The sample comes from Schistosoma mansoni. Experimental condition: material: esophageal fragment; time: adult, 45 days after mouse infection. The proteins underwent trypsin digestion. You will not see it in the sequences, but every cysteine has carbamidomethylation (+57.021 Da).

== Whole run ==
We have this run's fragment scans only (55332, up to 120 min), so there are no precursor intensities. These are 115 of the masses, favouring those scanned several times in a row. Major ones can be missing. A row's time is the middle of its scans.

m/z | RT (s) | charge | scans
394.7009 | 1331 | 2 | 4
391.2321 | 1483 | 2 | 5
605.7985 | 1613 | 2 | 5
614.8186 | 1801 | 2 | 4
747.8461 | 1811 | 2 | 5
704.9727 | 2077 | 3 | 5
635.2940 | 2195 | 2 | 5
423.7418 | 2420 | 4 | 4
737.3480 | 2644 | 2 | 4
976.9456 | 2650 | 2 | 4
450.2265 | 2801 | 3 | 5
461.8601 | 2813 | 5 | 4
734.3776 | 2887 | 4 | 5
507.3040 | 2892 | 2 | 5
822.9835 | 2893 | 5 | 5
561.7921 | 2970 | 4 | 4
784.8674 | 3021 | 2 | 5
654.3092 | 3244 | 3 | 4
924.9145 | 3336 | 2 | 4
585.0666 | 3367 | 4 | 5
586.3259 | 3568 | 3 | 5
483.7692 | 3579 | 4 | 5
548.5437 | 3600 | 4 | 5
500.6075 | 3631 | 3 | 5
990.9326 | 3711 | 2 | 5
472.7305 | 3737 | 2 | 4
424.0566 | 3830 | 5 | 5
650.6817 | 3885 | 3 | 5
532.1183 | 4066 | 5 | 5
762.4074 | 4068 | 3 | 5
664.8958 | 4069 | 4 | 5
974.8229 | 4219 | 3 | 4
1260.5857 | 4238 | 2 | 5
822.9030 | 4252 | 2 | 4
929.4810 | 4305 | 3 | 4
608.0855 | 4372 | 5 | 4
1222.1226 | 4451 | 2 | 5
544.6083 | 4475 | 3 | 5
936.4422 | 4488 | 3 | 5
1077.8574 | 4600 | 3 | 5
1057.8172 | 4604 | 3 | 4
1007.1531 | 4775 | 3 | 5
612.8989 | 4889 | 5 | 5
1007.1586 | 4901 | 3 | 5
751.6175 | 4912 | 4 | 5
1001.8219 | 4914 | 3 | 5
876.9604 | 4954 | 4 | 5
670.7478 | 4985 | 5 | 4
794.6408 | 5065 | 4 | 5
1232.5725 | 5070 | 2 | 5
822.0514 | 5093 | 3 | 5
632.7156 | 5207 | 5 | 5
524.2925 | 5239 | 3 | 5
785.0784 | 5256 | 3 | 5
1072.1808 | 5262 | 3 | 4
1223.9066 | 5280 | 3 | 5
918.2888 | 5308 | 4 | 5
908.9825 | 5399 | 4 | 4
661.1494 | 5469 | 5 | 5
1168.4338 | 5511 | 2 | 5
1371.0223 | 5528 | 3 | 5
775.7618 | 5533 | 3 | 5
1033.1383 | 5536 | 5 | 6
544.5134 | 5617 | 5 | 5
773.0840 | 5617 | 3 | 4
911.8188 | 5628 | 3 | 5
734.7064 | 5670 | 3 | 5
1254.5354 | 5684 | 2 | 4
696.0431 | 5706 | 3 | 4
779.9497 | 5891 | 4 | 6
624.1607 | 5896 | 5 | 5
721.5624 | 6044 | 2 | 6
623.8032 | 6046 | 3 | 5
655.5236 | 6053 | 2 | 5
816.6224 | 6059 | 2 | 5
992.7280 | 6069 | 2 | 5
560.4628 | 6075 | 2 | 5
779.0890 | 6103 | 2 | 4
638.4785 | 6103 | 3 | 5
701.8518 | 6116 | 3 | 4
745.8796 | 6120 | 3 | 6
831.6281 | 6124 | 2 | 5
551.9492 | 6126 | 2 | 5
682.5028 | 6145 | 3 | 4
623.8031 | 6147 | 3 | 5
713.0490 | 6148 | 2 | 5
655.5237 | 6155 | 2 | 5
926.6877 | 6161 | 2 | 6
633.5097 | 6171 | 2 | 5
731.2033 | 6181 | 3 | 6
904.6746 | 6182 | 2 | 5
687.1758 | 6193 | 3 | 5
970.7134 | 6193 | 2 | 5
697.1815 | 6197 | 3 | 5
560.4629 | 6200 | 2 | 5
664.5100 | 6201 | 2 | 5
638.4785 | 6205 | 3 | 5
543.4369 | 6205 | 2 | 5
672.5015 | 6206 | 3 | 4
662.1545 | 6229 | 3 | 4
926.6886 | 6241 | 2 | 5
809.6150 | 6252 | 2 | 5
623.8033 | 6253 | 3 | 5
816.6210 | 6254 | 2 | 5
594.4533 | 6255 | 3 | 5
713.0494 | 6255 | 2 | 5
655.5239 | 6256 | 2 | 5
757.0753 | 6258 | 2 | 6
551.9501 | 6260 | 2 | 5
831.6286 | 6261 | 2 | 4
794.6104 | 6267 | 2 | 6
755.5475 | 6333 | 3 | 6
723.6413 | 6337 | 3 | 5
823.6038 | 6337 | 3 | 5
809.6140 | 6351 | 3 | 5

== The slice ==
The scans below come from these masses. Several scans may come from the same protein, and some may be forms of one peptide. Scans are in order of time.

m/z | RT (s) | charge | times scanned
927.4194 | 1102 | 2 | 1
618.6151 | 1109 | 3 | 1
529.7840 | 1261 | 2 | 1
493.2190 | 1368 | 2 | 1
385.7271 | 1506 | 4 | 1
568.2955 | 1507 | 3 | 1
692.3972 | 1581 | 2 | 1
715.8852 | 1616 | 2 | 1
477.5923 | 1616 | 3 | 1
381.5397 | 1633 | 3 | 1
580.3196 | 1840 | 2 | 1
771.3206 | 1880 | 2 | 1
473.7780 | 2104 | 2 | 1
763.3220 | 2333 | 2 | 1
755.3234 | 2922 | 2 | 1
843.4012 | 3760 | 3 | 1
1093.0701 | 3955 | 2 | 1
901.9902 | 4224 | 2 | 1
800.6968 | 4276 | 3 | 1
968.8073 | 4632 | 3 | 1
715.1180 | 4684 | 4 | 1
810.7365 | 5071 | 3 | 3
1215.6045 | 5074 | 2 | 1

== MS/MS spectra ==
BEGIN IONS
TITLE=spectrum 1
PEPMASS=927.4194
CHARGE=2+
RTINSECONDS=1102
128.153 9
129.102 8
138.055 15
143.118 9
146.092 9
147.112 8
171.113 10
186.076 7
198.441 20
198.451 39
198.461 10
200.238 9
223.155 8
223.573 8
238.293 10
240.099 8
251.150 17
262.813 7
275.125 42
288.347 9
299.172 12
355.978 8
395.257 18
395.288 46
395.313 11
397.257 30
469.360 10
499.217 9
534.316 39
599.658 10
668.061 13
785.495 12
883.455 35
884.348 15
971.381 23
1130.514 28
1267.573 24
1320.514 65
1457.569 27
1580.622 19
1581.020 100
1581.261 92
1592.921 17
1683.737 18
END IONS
Peak labels:
147.112 → y1 +K
397.257 → y3 +HL
534.316 → y4 +H
883.455 → y7 +PHD
1130.514 → y9 +CS
1267.573 → y10 +H
1683.737 → y13 +QQC
171.113 → b2 +AV
299.172 → b3 +Q
884.348 → b7
971.381 → b8 +S
1320.514 → b11 +PHD
1457.569 → b12 +H
129.102 → y1-H2O
143.118 → a2
Plausible peptides:
#1 AVQQCHCSPHDHHLK	confident, 99%
From: Uncharacterized protein (C4Q310)

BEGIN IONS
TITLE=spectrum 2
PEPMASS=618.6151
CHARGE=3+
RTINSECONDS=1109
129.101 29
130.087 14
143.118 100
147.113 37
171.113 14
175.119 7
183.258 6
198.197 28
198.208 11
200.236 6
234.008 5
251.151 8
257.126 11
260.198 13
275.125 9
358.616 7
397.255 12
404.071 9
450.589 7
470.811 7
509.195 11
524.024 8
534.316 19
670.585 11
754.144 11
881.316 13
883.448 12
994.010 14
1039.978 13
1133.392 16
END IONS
The same neutral mass as scan 1, in a different charge state and at about the same time. Shared peaks include scan 1's b2, y1, y3, y4 and y7.
Peak labels:
147.113 → y1 +K
260.198 → y2 +L
397.255 → y3 +H
534.316 → y4 +H
883.448 → y7 +PHD
171.113 → b2 +AV
129.101 → y1-H2O
130.087 → y1-NH3
143.118 → a2
251.151 → internal-HL
257.126 → internal-QQ
275.125 → internal-HH
Plausible peptides:
#1 AVQQCHCSPHDHHLK	probable, 90%
From: Uncharacterized protein (C4Q310)

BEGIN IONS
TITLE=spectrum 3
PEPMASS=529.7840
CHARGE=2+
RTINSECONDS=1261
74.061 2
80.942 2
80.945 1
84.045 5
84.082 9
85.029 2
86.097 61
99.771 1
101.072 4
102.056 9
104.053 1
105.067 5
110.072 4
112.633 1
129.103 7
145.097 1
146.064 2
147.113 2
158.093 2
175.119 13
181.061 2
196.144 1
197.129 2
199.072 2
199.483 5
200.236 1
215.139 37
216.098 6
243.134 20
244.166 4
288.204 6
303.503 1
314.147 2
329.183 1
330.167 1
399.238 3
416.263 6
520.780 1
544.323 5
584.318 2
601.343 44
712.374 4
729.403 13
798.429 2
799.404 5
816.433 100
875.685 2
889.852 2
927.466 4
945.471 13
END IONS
Peak labels:
175.119 → y1 +R
288.204 → y2 +L
416.263 → y3 +Q
544.323 → y4 +Q
601.343 → y5 +G
729.403 → y6 +Q
816.433 → y7 +S
945.471 → y8 +E
243.134 → b2 +LE
330.167 → b3 +S
158.093 → y1-NH3
399.238 → y3-NH3
584.318 → y5-NH3
712.374 → y6-NH3
798.429 → y7-H2O
799.404 → y7-NH3
927.466 → y8-H2O
215.139 → a2
520.780 → precursor-H2O++
216.098 → internal-SQ
314.147 → internal-QGQ
84.045 → immonium E-H2O
86.097 → immonium L/I
101.072 → immonium Q
102.056 → immonium E
Plausible peptides:
#1 LESQGQQLR	confident, 99%
From: Synaptosomal-associated protein (A0A3Q0KRU9)

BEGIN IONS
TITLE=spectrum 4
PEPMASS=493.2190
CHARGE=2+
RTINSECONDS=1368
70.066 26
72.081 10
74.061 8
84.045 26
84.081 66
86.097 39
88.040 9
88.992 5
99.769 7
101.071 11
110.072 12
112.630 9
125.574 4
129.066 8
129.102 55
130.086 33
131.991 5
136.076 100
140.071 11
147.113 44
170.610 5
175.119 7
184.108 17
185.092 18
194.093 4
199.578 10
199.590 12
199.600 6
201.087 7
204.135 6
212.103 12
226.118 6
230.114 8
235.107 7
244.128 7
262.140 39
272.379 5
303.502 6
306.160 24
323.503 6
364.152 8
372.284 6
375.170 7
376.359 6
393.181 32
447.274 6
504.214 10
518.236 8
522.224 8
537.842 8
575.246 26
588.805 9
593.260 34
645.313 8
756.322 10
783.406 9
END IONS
Peak labels:
147.113 → y1 +K
262.140 → y2 +D
522.224 → y4 +EM
756.322 → y6 +YA
230.114 → b2 +QT
393.181 → b3 +Y
593.260 → b5 +AE
129.102 → y1-H2O
130.086 → y1-NH3
244.128 → y2-H2O
504.214 → y4-H2O
212.103 → b2-H2O
375.170 → b3-H2O
575.246 → b5-H2O
101.071 → a1
201.087 → internal-AE
235.107 → internal-YA
364.152 → internal-YAE
74.061 → immonium T
84.045 → immonium E-H2O
84.081 → immonium K-NH3
88.040 → immonium D
136.076 → immonium Y
Plausible peptides:
#1 QTYAEMDK	confident, 99%
From: Inosine triphosphate pyrophosphatase (A0A3Q0KGU1)

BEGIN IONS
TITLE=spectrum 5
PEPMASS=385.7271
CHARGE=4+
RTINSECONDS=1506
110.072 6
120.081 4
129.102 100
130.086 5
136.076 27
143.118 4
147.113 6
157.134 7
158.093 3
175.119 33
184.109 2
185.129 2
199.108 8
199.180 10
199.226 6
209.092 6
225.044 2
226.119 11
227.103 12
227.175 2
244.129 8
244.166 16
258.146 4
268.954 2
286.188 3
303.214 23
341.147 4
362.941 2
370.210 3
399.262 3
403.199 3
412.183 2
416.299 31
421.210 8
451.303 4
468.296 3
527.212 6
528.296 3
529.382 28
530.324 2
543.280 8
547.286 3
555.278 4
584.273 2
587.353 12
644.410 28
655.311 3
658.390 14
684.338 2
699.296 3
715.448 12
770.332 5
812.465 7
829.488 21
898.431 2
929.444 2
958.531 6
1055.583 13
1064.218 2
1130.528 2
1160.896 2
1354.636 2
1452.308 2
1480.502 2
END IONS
Peak labels:
175.119 → y1 +R
303.214 → y2 +K
416.299 → y3 +L
529.382 → y4 +L
644.410 → y5 +D
715.448 → y6 +A
829.488 → y7 +N
958.531 → y8 +E
1055.583 → y9 +P
528.296 → y9++
158.093 → y1-NH3
286.188 → y2-NH3
812.465 → y7-NH3
341.147 → internal-PEN
412.183 → internal-PENA
527.212 → internal-PENAD
Plausible peptides:
#1 IKDKPENADLLKR	confident, 99%
From: Uncharacterized protein (C4Q310)

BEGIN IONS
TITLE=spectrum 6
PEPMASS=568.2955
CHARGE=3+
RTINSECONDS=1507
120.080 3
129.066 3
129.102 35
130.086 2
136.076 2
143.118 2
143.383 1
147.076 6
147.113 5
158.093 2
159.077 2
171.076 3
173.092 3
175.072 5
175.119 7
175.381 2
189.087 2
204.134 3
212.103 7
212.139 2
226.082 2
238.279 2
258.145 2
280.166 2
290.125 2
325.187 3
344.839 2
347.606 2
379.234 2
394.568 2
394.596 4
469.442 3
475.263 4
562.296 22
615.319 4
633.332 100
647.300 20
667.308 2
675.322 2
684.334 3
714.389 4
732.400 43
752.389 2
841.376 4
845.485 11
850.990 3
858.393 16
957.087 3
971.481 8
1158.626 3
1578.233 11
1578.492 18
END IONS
Peak labels:
175.119 → y1 +R
475.263 → y4 +SNV
562.296 → y5 +S
633.332 → y6 +A
732.400 → y7 +V
845.485 → y8 +L
714.389 → y13++
175.072 → b2 +SS
647.300 → b6
858.393 → b8 +PN
971.481 → b9 +L
158.093 → y1-NH3
615.319 → y6-H2O
841.376 → b8-NH3
147.076 → a2
159.077 → internal-AS
171.076 → internal-ST-H2O
189.087 → internal-ST
212.103 → internal-NP
258.145 → internal-KE
325.187 → internal-PNL
Plausible peptides:
#1 SSTKENPNLVASSNVR	confident, 99%
From: Uncharacterized protein (C4Q310)

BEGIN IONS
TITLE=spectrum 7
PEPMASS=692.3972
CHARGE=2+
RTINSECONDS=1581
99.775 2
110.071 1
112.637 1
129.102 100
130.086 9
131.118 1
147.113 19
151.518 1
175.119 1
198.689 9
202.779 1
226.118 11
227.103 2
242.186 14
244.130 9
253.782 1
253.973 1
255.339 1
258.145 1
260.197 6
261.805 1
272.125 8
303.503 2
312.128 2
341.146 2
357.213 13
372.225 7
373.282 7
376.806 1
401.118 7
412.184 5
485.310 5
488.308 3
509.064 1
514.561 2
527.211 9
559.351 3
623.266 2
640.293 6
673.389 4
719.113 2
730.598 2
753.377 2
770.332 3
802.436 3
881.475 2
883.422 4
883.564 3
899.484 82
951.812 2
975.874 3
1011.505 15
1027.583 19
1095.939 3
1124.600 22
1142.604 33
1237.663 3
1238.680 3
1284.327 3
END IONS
Compared with scan 5, this peptide measures about 156.10 Da lighter. Shifted by that mass: scan 5's y2 to 147.113 (y1 here), y3 to 260.197 (y2 here), y4 to 373.282 (y3 here), y5 to 488.308 (y4 here), y6 to 559.351 (y5 here).
Peak labels:
147.113 → y1 +K
260.197 → y2 +L
373.282 → y3 +L
488.308 → y4 +D
559.351 → y5 +A
673.389 → y6 +N
802.436 → y7 +E
899.484 → y8 +P
1027.583 → y9 +K
1142.604 → y10 +D
242.186 → b2 +IK
357.213 → b3 +D
485.310 → b4 +K
1011.505 → b9
1124.600 → b10 +L
129.102 → y1-H2O
130.086 → y1-NH3
881.475 → y8-H2O
227.103 → internal-PE
244.130 → internal-KD
341.146 → internal-PEN
372.225 → internal-KDK
412.184 → internal-PENA
527.211 → internal-PENAD
640.293 → internal-PENADL
Plausible peptides:
#1 IKDKPENADLLK	confident, 99%
From: Uncharacterized protein (C4Q310)

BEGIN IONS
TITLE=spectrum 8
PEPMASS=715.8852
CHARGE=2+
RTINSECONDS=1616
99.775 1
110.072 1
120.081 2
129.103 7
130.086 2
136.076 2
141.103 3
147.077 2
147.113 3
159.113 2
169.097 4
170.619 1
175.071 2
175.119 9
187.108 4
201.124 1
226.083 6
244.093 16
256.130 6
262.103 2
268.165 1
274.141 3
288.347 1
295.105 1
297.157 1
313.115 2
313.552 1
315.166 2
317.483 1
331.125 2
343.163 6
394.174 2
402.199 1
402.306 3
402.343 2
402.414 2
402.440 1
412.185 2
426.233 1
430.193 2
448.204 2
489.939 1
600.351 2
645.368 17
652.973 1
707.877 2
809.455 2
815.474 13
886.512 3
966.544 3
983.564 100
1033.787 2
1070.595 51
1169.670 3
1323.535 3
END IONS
Peak labels:
175.119 → y1 +R
645.368 → y6
815.474 → y8 +VA
886.512 → y9 +A
983.564 → y10 +P
1070.595 → y11 +S
1169.670 → y12 +V
175.071 → b2 +SS
262.103 → b3 +S
448.204 → b5 +VS
966.544 → y10-NH3
244.093 → b3-H2O
343.163 → b4-H2O
430.193 → b5-H2O
147.077 → a2
141.103 → internal-PA-CO
159.113 → internal-SV-CO
169.097 → internal-PA
187.108 → internal-SV
256.130 → internal-SPA
268.165 → internal-PAV
274.141 → internal-SSV
Plausible peptides:
#1 SSSVSPAVAGGIKDR	confident, 99%
From: Uncharacterized protein (C4Q310)

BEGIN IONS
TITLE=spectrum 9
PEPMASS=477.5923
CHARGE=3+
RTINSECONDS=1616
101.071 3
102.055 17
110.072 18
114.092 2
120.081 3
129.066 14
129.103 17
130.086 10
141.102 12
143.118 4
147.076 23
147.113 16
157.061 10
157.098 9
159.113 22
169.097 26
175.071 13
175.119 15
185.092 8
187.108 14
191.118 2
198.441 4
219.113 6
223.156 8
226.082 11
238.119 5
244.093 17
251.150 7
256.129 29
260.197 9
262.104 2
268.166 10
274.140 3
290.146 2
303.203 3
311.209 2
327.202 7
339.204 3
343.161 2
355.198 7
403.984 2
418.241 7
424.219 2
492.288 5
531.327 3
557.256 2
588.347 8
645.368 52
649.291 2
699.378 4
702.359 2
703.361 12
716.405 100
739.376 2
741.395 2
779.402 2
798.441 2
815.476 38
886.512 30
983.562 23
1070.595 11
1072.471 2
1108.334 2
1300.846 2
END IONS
Same neutral mass as scan 8, in a different charge state and at about the same time. Shared peaks include scan 8's b2, b3, y1, y6, y8, y9, y10 and y11.
Peak labels:
175.119 → y1 +R
290.146 → y2 +D
418.241 → y3 +K
531.327 → y4 +I
588.347 → y5 +G
645.368 → y6 +G
716.405 → y7 +A
815.476 → y8 +V
886.512 → y9 +A
983.562 → y10 +P
492.288 → y10++
1070.595 → y11 +S
175.071 → b2 +SS
262.104 → b3 +S
699.378 → y7-NH3
798.441 → y8-NH3
157.061 → b2-H2O
244.093 → b3-H2O
343.161 → b4-H2O
147.076 → a2
101.071 → internal-AG-CO
129.066 → internal-AG
141.102 → internal-PA-CO
157.098 → internal-SP-CO
159.113 → internal-SV-CO
169.097 → internal-PA
185.092 → internal-SP
187.108 → internal-SV
238.119 → internal-SPA-H2O
256.129 → internal-SPA
268.166 → internal-PAV
274.140 → internal-SSV
339.204 → internal-PAVA
355.198 → internal-VSPA
Plausible peptides:
#1 SSSVSPAVAGGIKDR	confident, 99%
From: Uncharacterized protein (C4Q310)

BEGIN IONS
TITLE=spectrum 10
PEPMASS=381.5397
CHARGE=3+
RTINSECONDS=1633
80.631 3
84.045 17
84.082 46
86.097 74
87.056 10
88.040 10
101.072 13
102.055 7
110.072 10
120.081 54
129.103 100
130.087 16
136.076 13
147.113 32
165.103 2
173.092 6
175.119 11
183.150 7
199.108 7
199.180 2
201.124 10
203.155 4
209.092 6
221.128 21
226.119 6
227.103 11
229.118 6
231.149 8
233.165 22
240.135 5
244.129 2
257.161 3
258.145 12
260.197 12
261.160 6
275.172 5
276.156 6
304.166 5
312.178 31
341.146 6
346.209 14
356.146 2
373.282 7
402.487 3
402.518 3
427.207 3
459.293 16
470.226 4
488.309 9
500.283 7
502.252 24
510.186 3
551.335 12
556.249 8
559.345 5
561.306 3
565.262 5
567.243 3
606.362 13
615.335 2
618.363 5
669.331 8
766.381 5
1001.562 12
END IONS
Against scan 7, this peptide measures about 241.18 Da lighter. Shared peaks include that scan's y1, y2, y3, y4 and y5. Shifted by that mass: scan 7's b4 to 244.129 (b2 here).
Peak labels:
147.113 → y1 +K
260.197 → y2 +L
373.282 → y3 +L
488.309 → y4 +D
559.345 → y5 +A
244.129 → b2 +DK
470.226 → b4 +PE
129.103 → y1-H2O
130.087 → y1-NH3
226.119 → b2-H2O
227.103 → b2-NH3
567.243 → b5-NH3
88.040 → a1
341.146 → internal-PEN
84.045 → immonium E-H2O
84.082 → immonium K-NH3
86.097 → immonium L/I
87.056 → immonium N
102.055 → immonium E
Plausible peptides:
#1 DKPENADLLK	confident, 99%
From: Uncharacterized protein (C4Q310)

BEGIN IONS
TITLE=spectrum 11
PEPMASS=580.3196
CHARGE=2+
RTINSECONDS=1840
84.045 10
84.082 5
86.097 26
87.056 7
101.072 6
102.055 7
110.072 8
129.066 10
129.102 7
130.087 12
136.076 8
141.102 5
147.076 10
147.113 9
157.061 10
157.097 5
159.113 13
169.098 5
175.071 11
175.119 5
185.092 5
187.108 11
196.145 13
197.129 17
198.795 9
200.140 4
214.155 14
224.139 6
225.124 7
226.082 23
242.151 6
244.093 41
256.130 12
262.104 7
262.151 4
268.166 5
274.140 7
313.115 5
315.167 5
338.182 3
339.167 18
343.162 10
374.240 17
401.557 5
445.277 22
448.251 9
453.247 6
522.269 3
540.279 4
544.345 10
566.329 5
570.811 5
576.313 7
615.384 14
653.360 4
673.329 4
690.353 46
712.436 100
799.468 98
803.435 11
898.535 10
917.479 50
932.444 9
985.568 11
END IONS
Relative to scan 9, the neutral mass is about 271.13 Da lighter. Shared peaks include that scan's b2 and b3. Shifted by that mass: scan 9's y3 to 147.113 (y1 here), y6 to 374.240 (y4 here), y7 to 445.277 (y5 here), y8 to 544.345 (y6 here), y9 to 615.384 (y7 here).
Peak labels:
147.113 → y1 +K
374.240 → y4 +GGI
445.277 → y5 +A
544.345 → y6 +V
615.384 → y7 +A
712.436 → y8 +P
799.468 → y9 +S
898.535 → y10 +V
985.568 → y11 +S
175.071 → b2 +SS
262.104 → b3 +S
129.102 → y1-H2O
130.087 → y1-NH3
157.061 → b2-H2O
244.093 → b3-H2O
343.162 → b4-H2O
147.076 → a2
101.072 → internal-AG-CO
129.066 → internal-AG
141.102 → internal-PA-CO
157.097 → internal-SP-CO
159.113 → internal-SV-CO
169.098 → internal-PA
185.092 → internal-SP
187.108 → internal-SV
242.151 → internal-AVA
256.130 → internal-SPA
268.166 → internal-PAV
274.140 → internal-SSV
453.247 → internal-PAVAGG
84.082 → immonium K-NH3
86.097 → immonium L/I
Plausible peptides:
#1 SSSVSPAVAGGIK	confident, 99%
From: Uncharacterized protein (C4Q310)

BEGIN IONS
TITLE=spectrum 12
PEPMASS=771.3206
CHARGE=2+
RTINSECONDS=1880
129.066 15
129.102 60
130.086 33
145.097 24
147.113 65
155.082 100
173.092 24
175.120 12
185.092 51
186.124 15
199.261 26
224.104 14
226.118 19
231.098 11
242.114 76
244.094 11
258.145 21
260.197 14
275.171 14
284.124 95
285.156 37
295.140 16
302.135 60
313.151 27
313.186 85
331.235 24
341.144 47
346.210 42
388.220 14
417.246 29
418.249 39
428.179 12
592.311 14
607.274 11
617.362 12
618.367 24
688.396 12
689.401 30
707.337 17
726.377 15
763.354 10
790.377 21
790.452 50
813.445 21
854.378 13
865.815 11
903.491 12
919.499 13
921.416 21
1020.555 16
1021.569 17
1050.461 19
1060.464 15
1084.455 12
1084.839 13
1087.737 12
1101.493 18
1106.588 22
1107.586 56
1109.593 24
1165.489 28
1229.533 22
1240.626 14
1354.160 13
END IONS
Peak labels:
147.113 → y1 +K
260.197 → y2 +L
331.235 → y3 +A
592.311 → y5 +NM[Oxidation]
707.337 → y6 +D
854.378 → y7 +M[Oxidation]
185.092 → b2 +SP
242.114 → b3 +G
313.151 → b4 +A
428.179 → b5 +D
129.102 → y1-H2O
130.086 → y1-NH3
790.377 → y7-CH4SO
921.416 → y8-CH4SO
1050.461 → y9-CH4SO
1165.489 → y10-CH4SO
224.104 → b3-H2O
295.140 → b4-H2O
285.156 → a4
226.118 → internal-PGA
244.094 → internal-GAD
341.144 → internal-PGAD
Plausible peptides:
#1 SPGADEMM[Oxidation]DNM[Oxidation]ALK	probable, 90%
#2 SPGADEM[Oxidation]MDNM[Oxidation]ALK	unlikely, 10%
The fragments leave the site open.
From: Uncharacterized protein (C4Q310)

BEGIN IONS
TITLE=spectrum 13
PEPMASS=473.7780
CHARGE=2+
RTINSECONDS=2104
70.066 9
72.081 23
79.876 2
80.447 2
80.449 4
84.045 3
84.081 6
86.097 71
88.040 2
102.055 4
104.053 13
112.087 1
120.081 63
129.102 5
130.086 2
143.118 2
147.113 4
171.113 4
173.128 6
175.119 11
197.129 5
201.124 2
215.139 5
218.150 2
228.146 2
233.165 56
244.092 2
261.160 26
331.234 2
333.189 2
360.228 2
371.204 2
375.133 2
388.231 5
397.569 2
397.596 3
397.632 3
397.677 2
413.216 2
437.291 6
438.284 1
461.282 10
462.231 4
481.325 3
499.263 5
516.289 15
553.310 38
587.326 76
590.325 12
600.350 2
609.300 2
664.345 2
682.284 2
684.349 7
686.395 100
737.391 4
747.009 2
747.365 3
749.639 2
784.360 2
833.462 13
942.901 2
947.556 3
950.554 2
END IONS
Peak labels:
175.119 → y1 +R
388.231 → y3 +NV
516.289 → y4 +Q
587.326 → y5 +A
686.395 → y6 +V
833.462 → y7 +F
261.160 → b2 +LF
360.228 → b3 +V
371.204 → y3-NH3
499.263 → y4-NH3
233.165 → a2
143.118 → internal-VA-CO
171.113 → internal-VA
413.216 → internal-VAQN
72.081 → immonium V
84.045 → immonium Q-NH3
86.097 → immonium L/I
112.087 → immonium R-NH3
120.081 → immonium F
Plausible peptides:
#1 LFVAQNVR	confident, 99%
From: Serpin, putative (A0A3Q0KQJ9)
Further peaks fit a co-eluting peptide: RAPIDMFEGTRK [z=3] - y1 147.113, b2 228.146, b4 438.284, y4 461.282, b5 553.310, y5 590.325, b6 684.349, y6 737.391

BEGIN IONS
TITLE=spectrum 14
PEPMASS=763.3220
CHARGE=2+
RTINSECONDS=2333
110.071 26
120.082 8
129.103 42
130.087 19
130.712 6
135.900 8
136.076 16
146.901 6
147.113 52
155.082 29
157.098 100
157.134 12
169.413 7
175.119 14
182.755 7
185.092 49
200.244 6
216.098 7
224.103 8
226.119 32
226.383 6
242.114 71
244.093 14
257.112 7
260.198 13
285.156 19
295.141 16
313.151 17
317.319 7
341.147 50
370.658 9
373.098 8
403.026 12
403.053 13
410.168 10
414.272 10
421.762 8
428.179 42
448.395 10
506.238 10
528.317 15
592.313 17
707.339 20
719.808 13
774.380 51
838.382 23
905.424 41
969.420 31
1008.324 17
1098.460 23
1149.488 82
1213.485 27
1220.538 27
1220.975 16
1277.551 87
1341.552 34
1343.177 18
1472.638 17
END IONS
Against scan 12, the neutral mass is about 16.00 Da lighter. The peaks in common include that scan's b2, b3, b4, b5, y1, y2, y5 and y6. Moved by the same mass: that scan's y7 to 838.382.
Peak labels:
147.113 → y1 +K
260.198 → y2 +L
592.313 → y5 +NM[Oxidation]A
707.339 → y6 +D
838.382 → y7 +M
969.420 → y8 +M
1098.460 → y9 +E
1213.485 → y10 +D
1341.552 → y12 +GA
719.808 → y13++ +P
185.092 → b2 +SP
242.114 → b3 +G
313.151 → b4 +A
428.179 → b5 +D
129.103 → y1-H2O
130.087 → y1-NH3
414.272 → y4-CH4SO
528.317 → y5-CH4SO
774.380 → y7-CH4SO
905.424 → y8-CH4SO
1149.488 → y10-CH4SO
1220.538 → y11-CH4SO
1277.551 → y12-CH4SO
224.103 → b3-H2O
295.141 → b4-H2O
410.168 → b5-H2O
157.098 → a2
285.156 → a4
155.082 → internal-PG
226.119 → internal-PGA
244.093 → internal-GAD
341.147 → internal-PGAD
Plausible peptides:
#1 SPGADEMMDNM[Oxidation]ALK	confident, 99%
From: Uncharacterized protein (C4Q310)

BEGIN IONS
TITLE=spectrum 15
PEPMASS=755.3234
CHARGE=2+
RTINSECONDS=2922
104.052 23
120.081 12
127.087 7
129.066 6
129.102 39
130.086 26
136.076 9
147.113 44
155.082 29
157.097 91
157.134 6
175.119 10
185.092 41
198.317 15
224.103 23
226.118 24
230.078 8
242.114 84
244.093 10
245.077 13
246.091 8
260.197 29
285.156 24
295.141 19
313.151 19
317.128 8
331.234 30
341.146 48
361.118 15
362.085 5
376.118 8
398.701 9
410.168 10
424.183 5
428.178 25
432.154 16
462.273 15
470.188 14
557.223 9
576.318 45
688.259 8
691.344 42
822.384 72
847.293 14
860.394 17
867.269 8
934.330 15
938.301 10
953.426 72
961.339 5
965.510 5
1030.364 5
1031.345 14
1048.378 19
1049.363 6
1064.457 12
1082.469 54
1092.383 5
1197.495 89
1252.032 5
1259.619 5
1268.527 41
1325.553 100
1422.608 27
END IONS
Against scan 14, the neutral mass is about 16.00 Da lighter. Shared peaks include scan 14's b2, b3, b4, b5, y1 and y2. Shifted by that mass: that scan's y5 to 576.318, y6 to 691.344, y7 to 822.384, y8 to 953.426, y9 to 1082.469.
Peak labels:
147.113 → y1 +K
260.197 → y2 +L
331.234 → y3 +A
462.273 → y4 +M
576.318 → y5 +N
691.344 → y6 +D
822.384 → y7 +M
953.426 → y8 +M
1082.469 → y9 +E
1197.495 → y10 +D
1268.527 → y11 +A
1325.553 → y12 +G
1422.608 → y13 +P
185.092 → b2 +SP
242.114 → b3 +G
313.151 → b4 +A
428.178 → b5 +D
557.223 → b6 +E
688.259 → b7 +M
934.330 → b9 +MD
1048.378 → b10 +N
129.102 → y1-H2O
130.086 → y1-NH3
1064.457 → y9-H2O
224.103 → b3-H2O
295.141 → b4-H2O
410.168 → b5-H2O
1030.364 → b10-H2O
1031.345 → b10-NH3
157.097 → a2
285.156 → a4
127.087 → internal-PG-CO
129.066 → internal-GA
155.082 → internal-PG
226.118 → internal-PGA
230.078 → internal-DN
244.093 → internal-GAD
245.077 → internal-DE
246.091 → internal-NM
317.128 → internal-NMA
341.146 → internal-PGAD
361.118 → internal-MDN
376.118 → internal-DEM
432.154 → internal-DNMA
470.188 → internal-PGADE
104.052 → immonium M
Plausible peptides:
#1 SPGADEMMDNMALK	confident, 99%
From: Uncharacterized protein (C4Q310)

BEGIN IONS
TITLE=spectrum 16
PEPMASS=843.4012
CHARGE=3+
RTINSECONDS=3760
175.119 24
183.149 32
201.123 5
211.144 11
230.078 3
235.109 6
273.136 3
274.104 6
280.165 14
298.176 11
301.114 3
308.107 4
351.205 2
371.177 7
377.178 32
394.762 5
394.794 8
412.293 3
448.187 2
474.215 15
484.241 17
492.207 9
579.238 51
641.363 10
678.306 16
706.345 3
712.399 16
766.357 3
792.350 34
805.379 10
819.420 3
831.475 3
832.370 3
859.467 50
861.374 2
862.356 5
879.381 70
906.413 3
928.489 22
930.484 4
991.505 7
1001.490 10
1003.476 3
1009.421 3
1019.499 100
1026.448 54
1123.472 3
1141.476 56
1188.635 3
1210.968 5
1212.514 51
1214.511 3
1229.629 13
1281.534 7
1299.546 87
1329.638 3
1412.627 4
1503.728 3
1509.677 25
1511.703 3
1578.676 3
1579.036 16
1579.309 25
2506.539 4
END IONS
Peak labels:
175.119 → y1 +R
377.178 → y3 +SD
492.207 → y4 +D
579.238 → y5 +S
678.306 → y6 +V
792.350 → y7 +N
879.381 → y8 +S
1026.448 → y9 +F
1141.476 → y10 +D
1212.514 → y11 +A
1299.546 → y12 +S
1412.627 → y13 +L
1509.677 → y14 +P
412.293 → b4
641.363 → b6 +ND
712.399 → b7 +A
859.467 → b8 +F
1019.499 → b9 +C
1229.629 → b11 +PL
861.374 → y8-H2O
862.356 → y8-NH3
1009.421 → y9-NH3
1123.472 → y10-H2O
1281.534 → y12-H2O
1001.490 → b9-H2O
831.475 → a8
991.505 → a9
183.149 → internal-PL-CO
201.123 → internal-LS
211.144 → internal-PL
230.078 → internal-ND
235.109 → internal-FS
274.104 → internal-SAD
280.165 → internal-PLS-H2O
298.176 → internal-PLS
301.114 → internal-NDA
308.107 → internal-FC
371.177 → internal-CPL
484.241 → internal-PLSAD
Plausible peptides:
#1 KLGINDAFCPLSADFSNVSDSDR	probable, 90%
From: Serpin, putative (A0A3Q0KQJ9)

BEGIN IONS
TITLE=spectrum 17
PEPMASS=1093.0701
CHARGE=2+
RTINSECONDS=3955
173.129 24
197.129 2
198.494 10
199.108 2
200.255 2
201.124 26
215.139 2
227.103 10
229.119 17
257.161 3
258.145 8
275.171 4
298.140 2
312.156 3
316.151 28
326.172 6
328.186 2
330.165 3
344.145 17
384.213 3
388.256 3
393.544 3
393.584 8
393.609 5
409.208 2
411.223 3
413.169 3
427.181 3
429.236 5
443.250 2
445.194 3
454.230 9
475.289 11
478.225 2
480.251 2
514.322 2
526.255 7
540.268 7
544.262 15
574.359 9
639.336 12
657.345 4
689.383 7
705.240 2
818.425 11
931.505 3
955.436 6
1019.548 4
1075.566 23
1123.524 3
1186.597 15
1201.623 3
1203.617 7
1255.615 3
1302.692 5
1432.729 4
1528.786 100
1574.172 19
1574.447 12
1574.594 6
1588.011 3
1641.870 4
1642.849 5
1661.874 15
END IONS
Peak labels:
275.171 → y2 +QK
388.256 → y3 +I
475.289 → y4 +S
574.359 → y5 +V
689.383 → y6 +D
818.425 → y7 +E
931.505 → y8 +I
1075.566 → y10 +GS
1203.617 → y11 +Q
1302.692 → y12 +V
1528.786 → y14 +PE
1641.870 → y15 +L
201.124 → b2 +TV
316.151 → b3 +D
429.236 → b4 +L
544.262 → b5 +D
657.345 → b6 +L
257.161 → y2-H2O
258.145 → y2-NH3
1186.597 → y11-NH3
298.140 → b3-H2O
411.223 → b4-H2O
526.255 → b5-H2O
639.336 → b6-H2O
173.129 → a2
199.108 → internal-PE-CO
227.103 → internal-PE
229.119 → internal-DL
312.156 → internal-SIE-H2O
326.172 → internal-DLP
328.186 → internal-VDL
330.165 → internal-SIE
344.145 → internal-DLD
445.194 → internal-SIED
454.230 → internal-PEVQ
Plausible peptides:
#1 TVDLDLPEVQGSIEDVSIQK	confident, 99%
From: Inosine triphosphate pyrophosphatase (A0A3Q0KGU1)

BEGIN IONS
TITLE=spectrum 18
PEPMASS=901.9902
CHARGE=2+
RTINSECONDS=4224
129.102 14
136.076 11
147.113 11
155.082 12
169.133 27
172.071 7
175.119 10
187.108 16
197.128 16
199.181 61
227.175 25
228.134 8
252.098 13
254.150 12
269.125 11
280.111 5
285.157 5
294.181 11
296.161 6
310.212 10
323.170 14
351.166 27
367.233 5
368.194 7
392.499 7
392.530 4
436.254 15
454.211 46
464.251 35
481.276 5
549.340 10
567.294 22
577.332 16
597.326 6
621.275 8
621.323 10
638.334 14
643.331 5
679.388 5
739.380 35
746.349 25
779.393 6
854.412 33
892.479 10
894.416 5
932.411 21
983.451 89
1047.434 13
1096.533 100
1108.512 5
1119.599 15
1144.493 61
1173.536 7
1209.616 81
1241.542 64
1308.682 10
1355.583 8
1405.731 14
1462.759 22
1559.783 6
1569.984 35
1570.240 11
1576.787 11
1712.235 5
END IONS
Peak labels:
147.113 → y1 +K
294.181 → y2 +F
454.211 → y3 +C
567.294 → y4 +L
638.334 → y5 +A
739.380 → y6 +T
854.412 → y7 +D
983.451 → y8 +E
1096.533 → y9 +I
1209.616 → y10 +L
1308.682 → y11 +V
1405.731 → y12 +P
1462.759 → y13 +G
1576.787 → y14 +N
227.175 → b2 +II
129.102 → y1-H2O
1559.783 → y14-NH3
577.332 → b6-NH3
199.181 → a2
155.082 → internal-GP
169.133 → internal-PV-CO
172.071 → internal-NG
197.128 → internal-PV
228.134 → internal-IN
254.150 → internal-GPV
269.125 → internal-NGP
285.157 → internal-ING
310.212 → internal-PVL
367.233 → internal-GPVL
368.194 → internal-NGPV
Plausible peptides:
#1 IINGPVLIEDTALCFK	confident, 99%
From: Inosine triphosphate pyrophosphatase (A0A3Q0KGU1)

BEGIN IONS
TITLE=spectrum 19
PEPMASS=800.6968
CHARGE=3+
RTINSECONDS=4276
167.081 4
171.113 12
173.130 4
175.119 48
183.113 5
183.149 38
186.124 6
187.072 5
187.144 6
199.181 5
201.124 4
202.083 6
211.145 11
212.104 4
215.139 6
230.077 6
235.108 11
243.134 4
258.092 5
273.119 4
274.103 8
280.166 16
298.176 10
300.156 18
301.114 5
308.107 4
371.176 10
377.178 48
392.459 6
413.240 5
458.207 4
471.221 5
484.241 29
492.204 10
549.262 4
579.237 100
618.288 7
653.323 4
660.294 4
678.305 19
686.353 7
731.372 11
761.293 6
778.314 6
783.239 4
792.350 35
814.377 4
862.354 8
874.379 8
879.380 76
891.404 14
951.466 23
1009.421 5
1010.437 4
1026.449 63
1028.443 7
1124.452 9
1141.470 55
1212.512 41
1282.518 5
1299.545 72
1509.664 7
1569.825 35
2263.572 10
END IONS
Relative to scan 16, this peptide measures about 128.11 Da lighter. Shared peaks include that scan's y5, y6, y7, y8, y9, y10, y11 and y12. Shifted by that mass: scan 16's b9 to 891.404 (b8 here).
Peak labels:
175.119 → y1 +R
377.178 → y3 +SD
492.204 → y4 +D
579.237 → y5 +S
678.305 → y6 +V
792.350 → y7 +N
879.380 → y8 +S
1026.449 → y9 +F
1141.470 → y10 +D
1212.512 → y11 +A
1299.545 → y12 +S
171.113 → b2 +LG
731.372 → b7
891.404 → b8 +C
273.119 → y2-NH3
660.294 → y6-H2O
862.354 → y8-NH3
1009.421 → y9-NH3
1124.452 → y10-NH3
1282.518 → y12-NH3
874.379 → b8-NH3
173.130 → internal-LS-CO
183.113 → internal-LS-H2O
183.149 → internal-PL-CO
187.072 → internal-DA
201.124 → internal-LS
202.083 → internal-SN
211.145 → internal-PL
230.077 → internal-ND
235.108 → internal-FS
258.092 → internal-CP
274.103 → internal-SAD
280.166 → internal-PLS-H2O
298.176 → internal-PLS
301.114 → internal-NDA
308.107 → internal-FC
371.176 → internal-CPL
458.207 → internal-CPLS
484.241 → internal-PLSAD
Plausible peptides:
#1 LGINDAFCPLSADFSNVSDSDR	confident, 99%
From: Serpin, putative (A0A3Q0KQJ9)

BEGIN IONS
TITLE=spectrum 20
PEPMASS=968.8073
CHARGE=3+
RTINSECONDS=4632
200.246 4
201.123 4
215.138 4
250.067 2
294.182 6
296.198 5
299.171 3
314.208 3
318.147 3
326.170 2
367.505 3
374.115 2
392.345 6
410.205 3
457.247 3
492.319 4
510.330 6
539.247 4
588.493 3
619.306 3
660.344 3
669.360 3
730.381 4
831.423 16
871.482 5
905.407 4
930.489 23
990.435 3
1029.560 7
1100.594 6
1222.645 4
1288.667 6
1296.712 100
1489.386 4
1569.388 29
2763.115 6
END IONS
Peak labels:
294.182 → y2 +FK
457.247 → y3 +Y
730.381 → y6 +ATT
831.423 → y7 +T
930.489 → y8 +V
1029.560 → y9 +V
1100.594 → y10 +A
1288.667 → y12 +TS
299.171 → b3 +GQI
669.360 → b6 +QEL
410.205 → b4-NH3
539.247 → b5-NH3
296.198 → internal-LLS-H2O
314.208 → internal-LLS
Plausible peptides:
#1 GQIQELLSCGSLTNDTSAVVTATTYFK	probable, 90%
From: Serpin, putative (A0A3Q0KQJ9)

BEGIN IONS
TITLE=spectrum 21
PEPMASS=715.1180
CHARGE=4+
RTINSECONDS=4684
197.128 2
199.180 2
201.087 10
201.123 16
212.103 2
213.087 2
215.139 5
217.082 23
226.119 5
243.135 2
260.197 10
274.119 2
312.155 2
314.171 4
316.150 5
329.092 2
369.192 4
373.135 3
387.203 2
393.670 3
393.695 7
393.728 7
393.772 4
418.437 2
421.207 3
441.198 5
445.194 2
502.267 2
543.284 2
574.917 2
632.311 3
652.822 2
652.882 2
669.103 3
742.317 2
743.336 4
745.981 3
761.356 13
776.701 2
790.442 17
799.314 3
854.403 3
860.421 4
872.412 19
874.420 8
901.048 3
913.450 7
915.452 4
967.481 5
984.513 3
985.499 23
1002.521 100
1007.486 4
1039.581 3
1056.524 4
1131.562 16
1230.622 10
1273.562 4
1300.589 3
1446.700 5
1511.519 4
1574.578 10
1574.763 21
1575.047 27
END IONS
Peak labels:
260.197 → y2 +IK
790.442 → y7
1002.521 → y9 +PD
1131.562 → y10 +E
1230.622 → y11 +V
1446.700 → y13 +SE
915.452 → y24+++
201.123 → b2 +LS
387.203 → b3 +W
872.412 → b7
985.499 → b8 +L
984.513 → y9-H2O
369.192 → b3-H2O
854.403 → b7-H2O
967.481 → b8-H2O
201.087 → internal-AE
213.087 → internal-PD
215.139 → internal-EI-CO
217.082 → internal-SE
243.135 → internal-EI
274.119 → internal-SW
314.171 → internal-IAE
316.150 → internal-SEV
373.135 → internal-QED
441.198 → internal-VEPD
445.194 → internal-SEVE
Plausible peptides:
#1 LSWLQEDLIAEISEVEPDTSRGEIK	probable, 90%
From: Uncharacterized protein (C4Q310)

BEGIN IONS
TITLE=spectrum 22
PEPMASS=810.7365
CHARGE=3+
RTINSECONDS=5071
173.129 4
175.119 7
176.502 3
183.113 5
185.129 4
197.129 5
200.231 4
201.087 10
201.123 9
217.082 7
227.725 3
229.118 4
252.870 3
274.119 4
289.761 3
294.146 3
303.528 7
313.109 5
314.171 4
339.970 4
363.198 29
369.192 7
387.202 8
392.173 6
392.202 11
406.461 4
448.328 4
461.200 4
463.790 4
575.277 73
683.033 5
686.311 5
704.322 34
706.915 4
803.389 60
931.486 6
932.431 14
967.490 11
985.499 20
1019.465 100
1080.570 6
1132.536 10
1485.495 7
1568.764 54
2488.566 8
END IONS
Against scan 21, the neutral mass is about 427.26 Da lighter. Shared peaks include scan 21's b2, b3 and b8. Shifted by that mass: scan 21's y9 to 575.277 (y5 here), y10 to 704.322 (y6 here), y13 to 1019.465 (y9 here).
Peak labels:
175.119 → y1 +R
363.198 → y3 +TS
575.277 → y5 +PD
704.322 → y6 +E
803.389 → y7 +V
932.431 → y8 +E
1019.465 → y9 +S
201.123 → b2 +LS
387.202 → b3 +W
985.499 → b8
461.200 → y4-NH3
686.311 → y6-H2O
183.113 → b2-H2O
369.192 → b3-H2O
967.490 → b8-H2O
1080.570 → b9-H2O
173.129 → a2
185.129 → internal-IA
201.087 → internal-AE
217.082 → internal-SE
229.118 → internal-DL
274.119 → internal-SW
314.171 → internal-IAE
Plausible peptides:
#1 LSWLQEDLIAEISEVEPDTSR	confident, 99%
From: Uncharacterized protein (C4Q310)

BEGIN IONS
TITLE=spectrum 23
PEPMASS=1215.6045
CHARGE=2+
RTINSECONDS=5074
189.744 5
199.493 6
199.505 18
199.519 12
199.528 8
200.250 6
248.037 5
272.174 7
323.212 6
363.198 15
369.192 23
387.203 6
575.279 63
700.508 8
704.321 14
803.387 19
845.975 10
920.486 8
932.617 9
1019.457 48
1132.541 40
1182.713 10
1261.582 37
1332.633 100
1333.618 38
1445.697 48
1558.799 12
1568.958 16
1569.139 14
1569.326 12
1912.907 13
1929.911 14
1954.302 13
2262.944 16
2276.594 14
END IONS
The same neutral mass as scan 22, at another charge and at about the same time. Shared peaks include scan 22's b3, y3, y5, y6, y7 and y9.
Peak labels:
363.198 → y3 +TSR
575.279 → y5 +PD
704.321 → y6 +E
803.387 → y7 +V
1019.457 → y9 +SE
1132.541 → y10 +I
1261.582 → y11 +E
1332.633 → y12 +A
1445.697 → y13 +I
1558.799 → y14 +L
387.203 → b3 +LSW
1912.907 → y17-H2O
369.192 → b3-H2O
Plausible peptides:
#1 LSWLQEDLIAEISEVEPDTSR	confident, 99%
From: Uncharacterized protein (C4Q310)

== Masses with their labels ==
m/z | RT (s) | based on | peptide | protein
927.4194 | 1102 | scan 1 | AVQQCHCSPHDHHLK | Uncharacterized protein (C4Q310)
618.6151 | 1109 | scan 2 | AVQQCHCSPHDHHLK | Uncharacterized protein (C4Q310)
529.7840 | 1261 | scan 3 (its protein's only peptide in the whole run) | LESQGQQLR | Synaptosomal-associated protein (A0A3Q0KRU9) (rests on one peptide)
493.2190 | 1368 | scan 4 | QTYAEMDK | Inosine triphosphate pyrophosphatase (A0A3Q0KGU1)
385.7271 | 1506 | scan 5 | IKDKPENADLLKR | Uncharacterized protein (C4Q310)
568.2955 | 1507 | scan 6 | SSTKENPNLVASSNVR | Uncharacterized protein (C4Q310)
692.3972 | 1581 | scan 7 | IKDKPENADLLK | Uncharacterized protein (C4Q310)
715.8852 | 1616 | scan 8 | SSSVSPAVAGGIKDR | Uncharacterized protein (C4Q310)
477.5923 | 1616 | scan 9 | SSSVSPAVAGGIKDR | Uncharacterized protein (C4Q310)
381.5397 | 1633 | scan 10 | DKPENADLLK | Uncharacterized protein (C4Q310)
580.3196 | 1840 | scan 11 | SSSVSPAVAGGIK | Uncharacterized protein (C4Q310)
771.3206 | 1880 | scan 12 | SPGADEMM[Oxidation]DNM[Oxidation]ALK (site uncertain) | Uncharacterized protein (C4Q310)
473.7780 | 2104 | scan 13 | LFVAQNVR | Serpin, putative (A0A3Q0KQJ9)
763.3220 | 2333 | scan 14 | SPGADEMMDNM[Oxidation]ALK | Uncharacterized protein (C4Q310)
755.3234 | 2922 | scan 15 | SPGADEMMDNMALK | Uncharacterized protein (C4Q310)
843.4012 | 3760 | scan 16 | KLGINDAFCPLSADFSNVSDSDR | Serpin, putative (A0A3Q0KQJ9)
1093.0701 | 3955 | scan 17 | TVDLDLPEVQGSIEDVSIQK | Inosine triphosphate pyrophosphatase (A0A3Q0KGU1)
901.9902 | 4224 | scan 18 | IINGPVLIEDTALCFK | Inosine triphosphate pyrophosphatase (A0A3Q0KGU1)
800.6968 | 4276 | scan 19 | LGINDAFCPLSADFSNVSDSDR | Serpin, putative (A0A3Q0KQJ9)
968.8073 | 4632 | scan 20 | GQIQELLSCGSLTNDTSAVVTATTYFK | Serpin, putative (A0A3Q0KQJ9)
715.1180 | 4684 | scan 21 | LSWLQEDLIAEISEVEPDTSRGEIK | Uncharacterized protein (C4Q310)
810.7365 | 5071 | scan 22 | LSWLQEDLIAEISEVEPDTSR | Uncharacterized protein (C4Q310)
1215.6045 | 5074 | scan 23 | LSWLQEDLIAEISEVEPDTSR | Uncharacterized protein (C4Q310)

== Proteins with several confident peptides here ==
- Scans 1, 2, 5, 6, 7, 8, 9, 10, 11, 12, 14, 15, 21, 22 and 23: 10 peptides of Uncharacterized protein (C4Q310). These scans cover residues 21-35, 62-117, 154-166 and 188-201 of its 219 residues.
- Scans 4, 17 and 18: 3 peptides of Inosine triphosphate pyrophosphatase (A0A3Q0KGU1). These scans cover residues 32-51, 58-73 and 156-163 of its 189 residues.
- Scans 13, 16, 19 and 20: 4 peptides of Serpin, putative (A0A3Q0KQJ9). These scans cover residues 96-103, 146-172 and 292-314 of its 387 residues.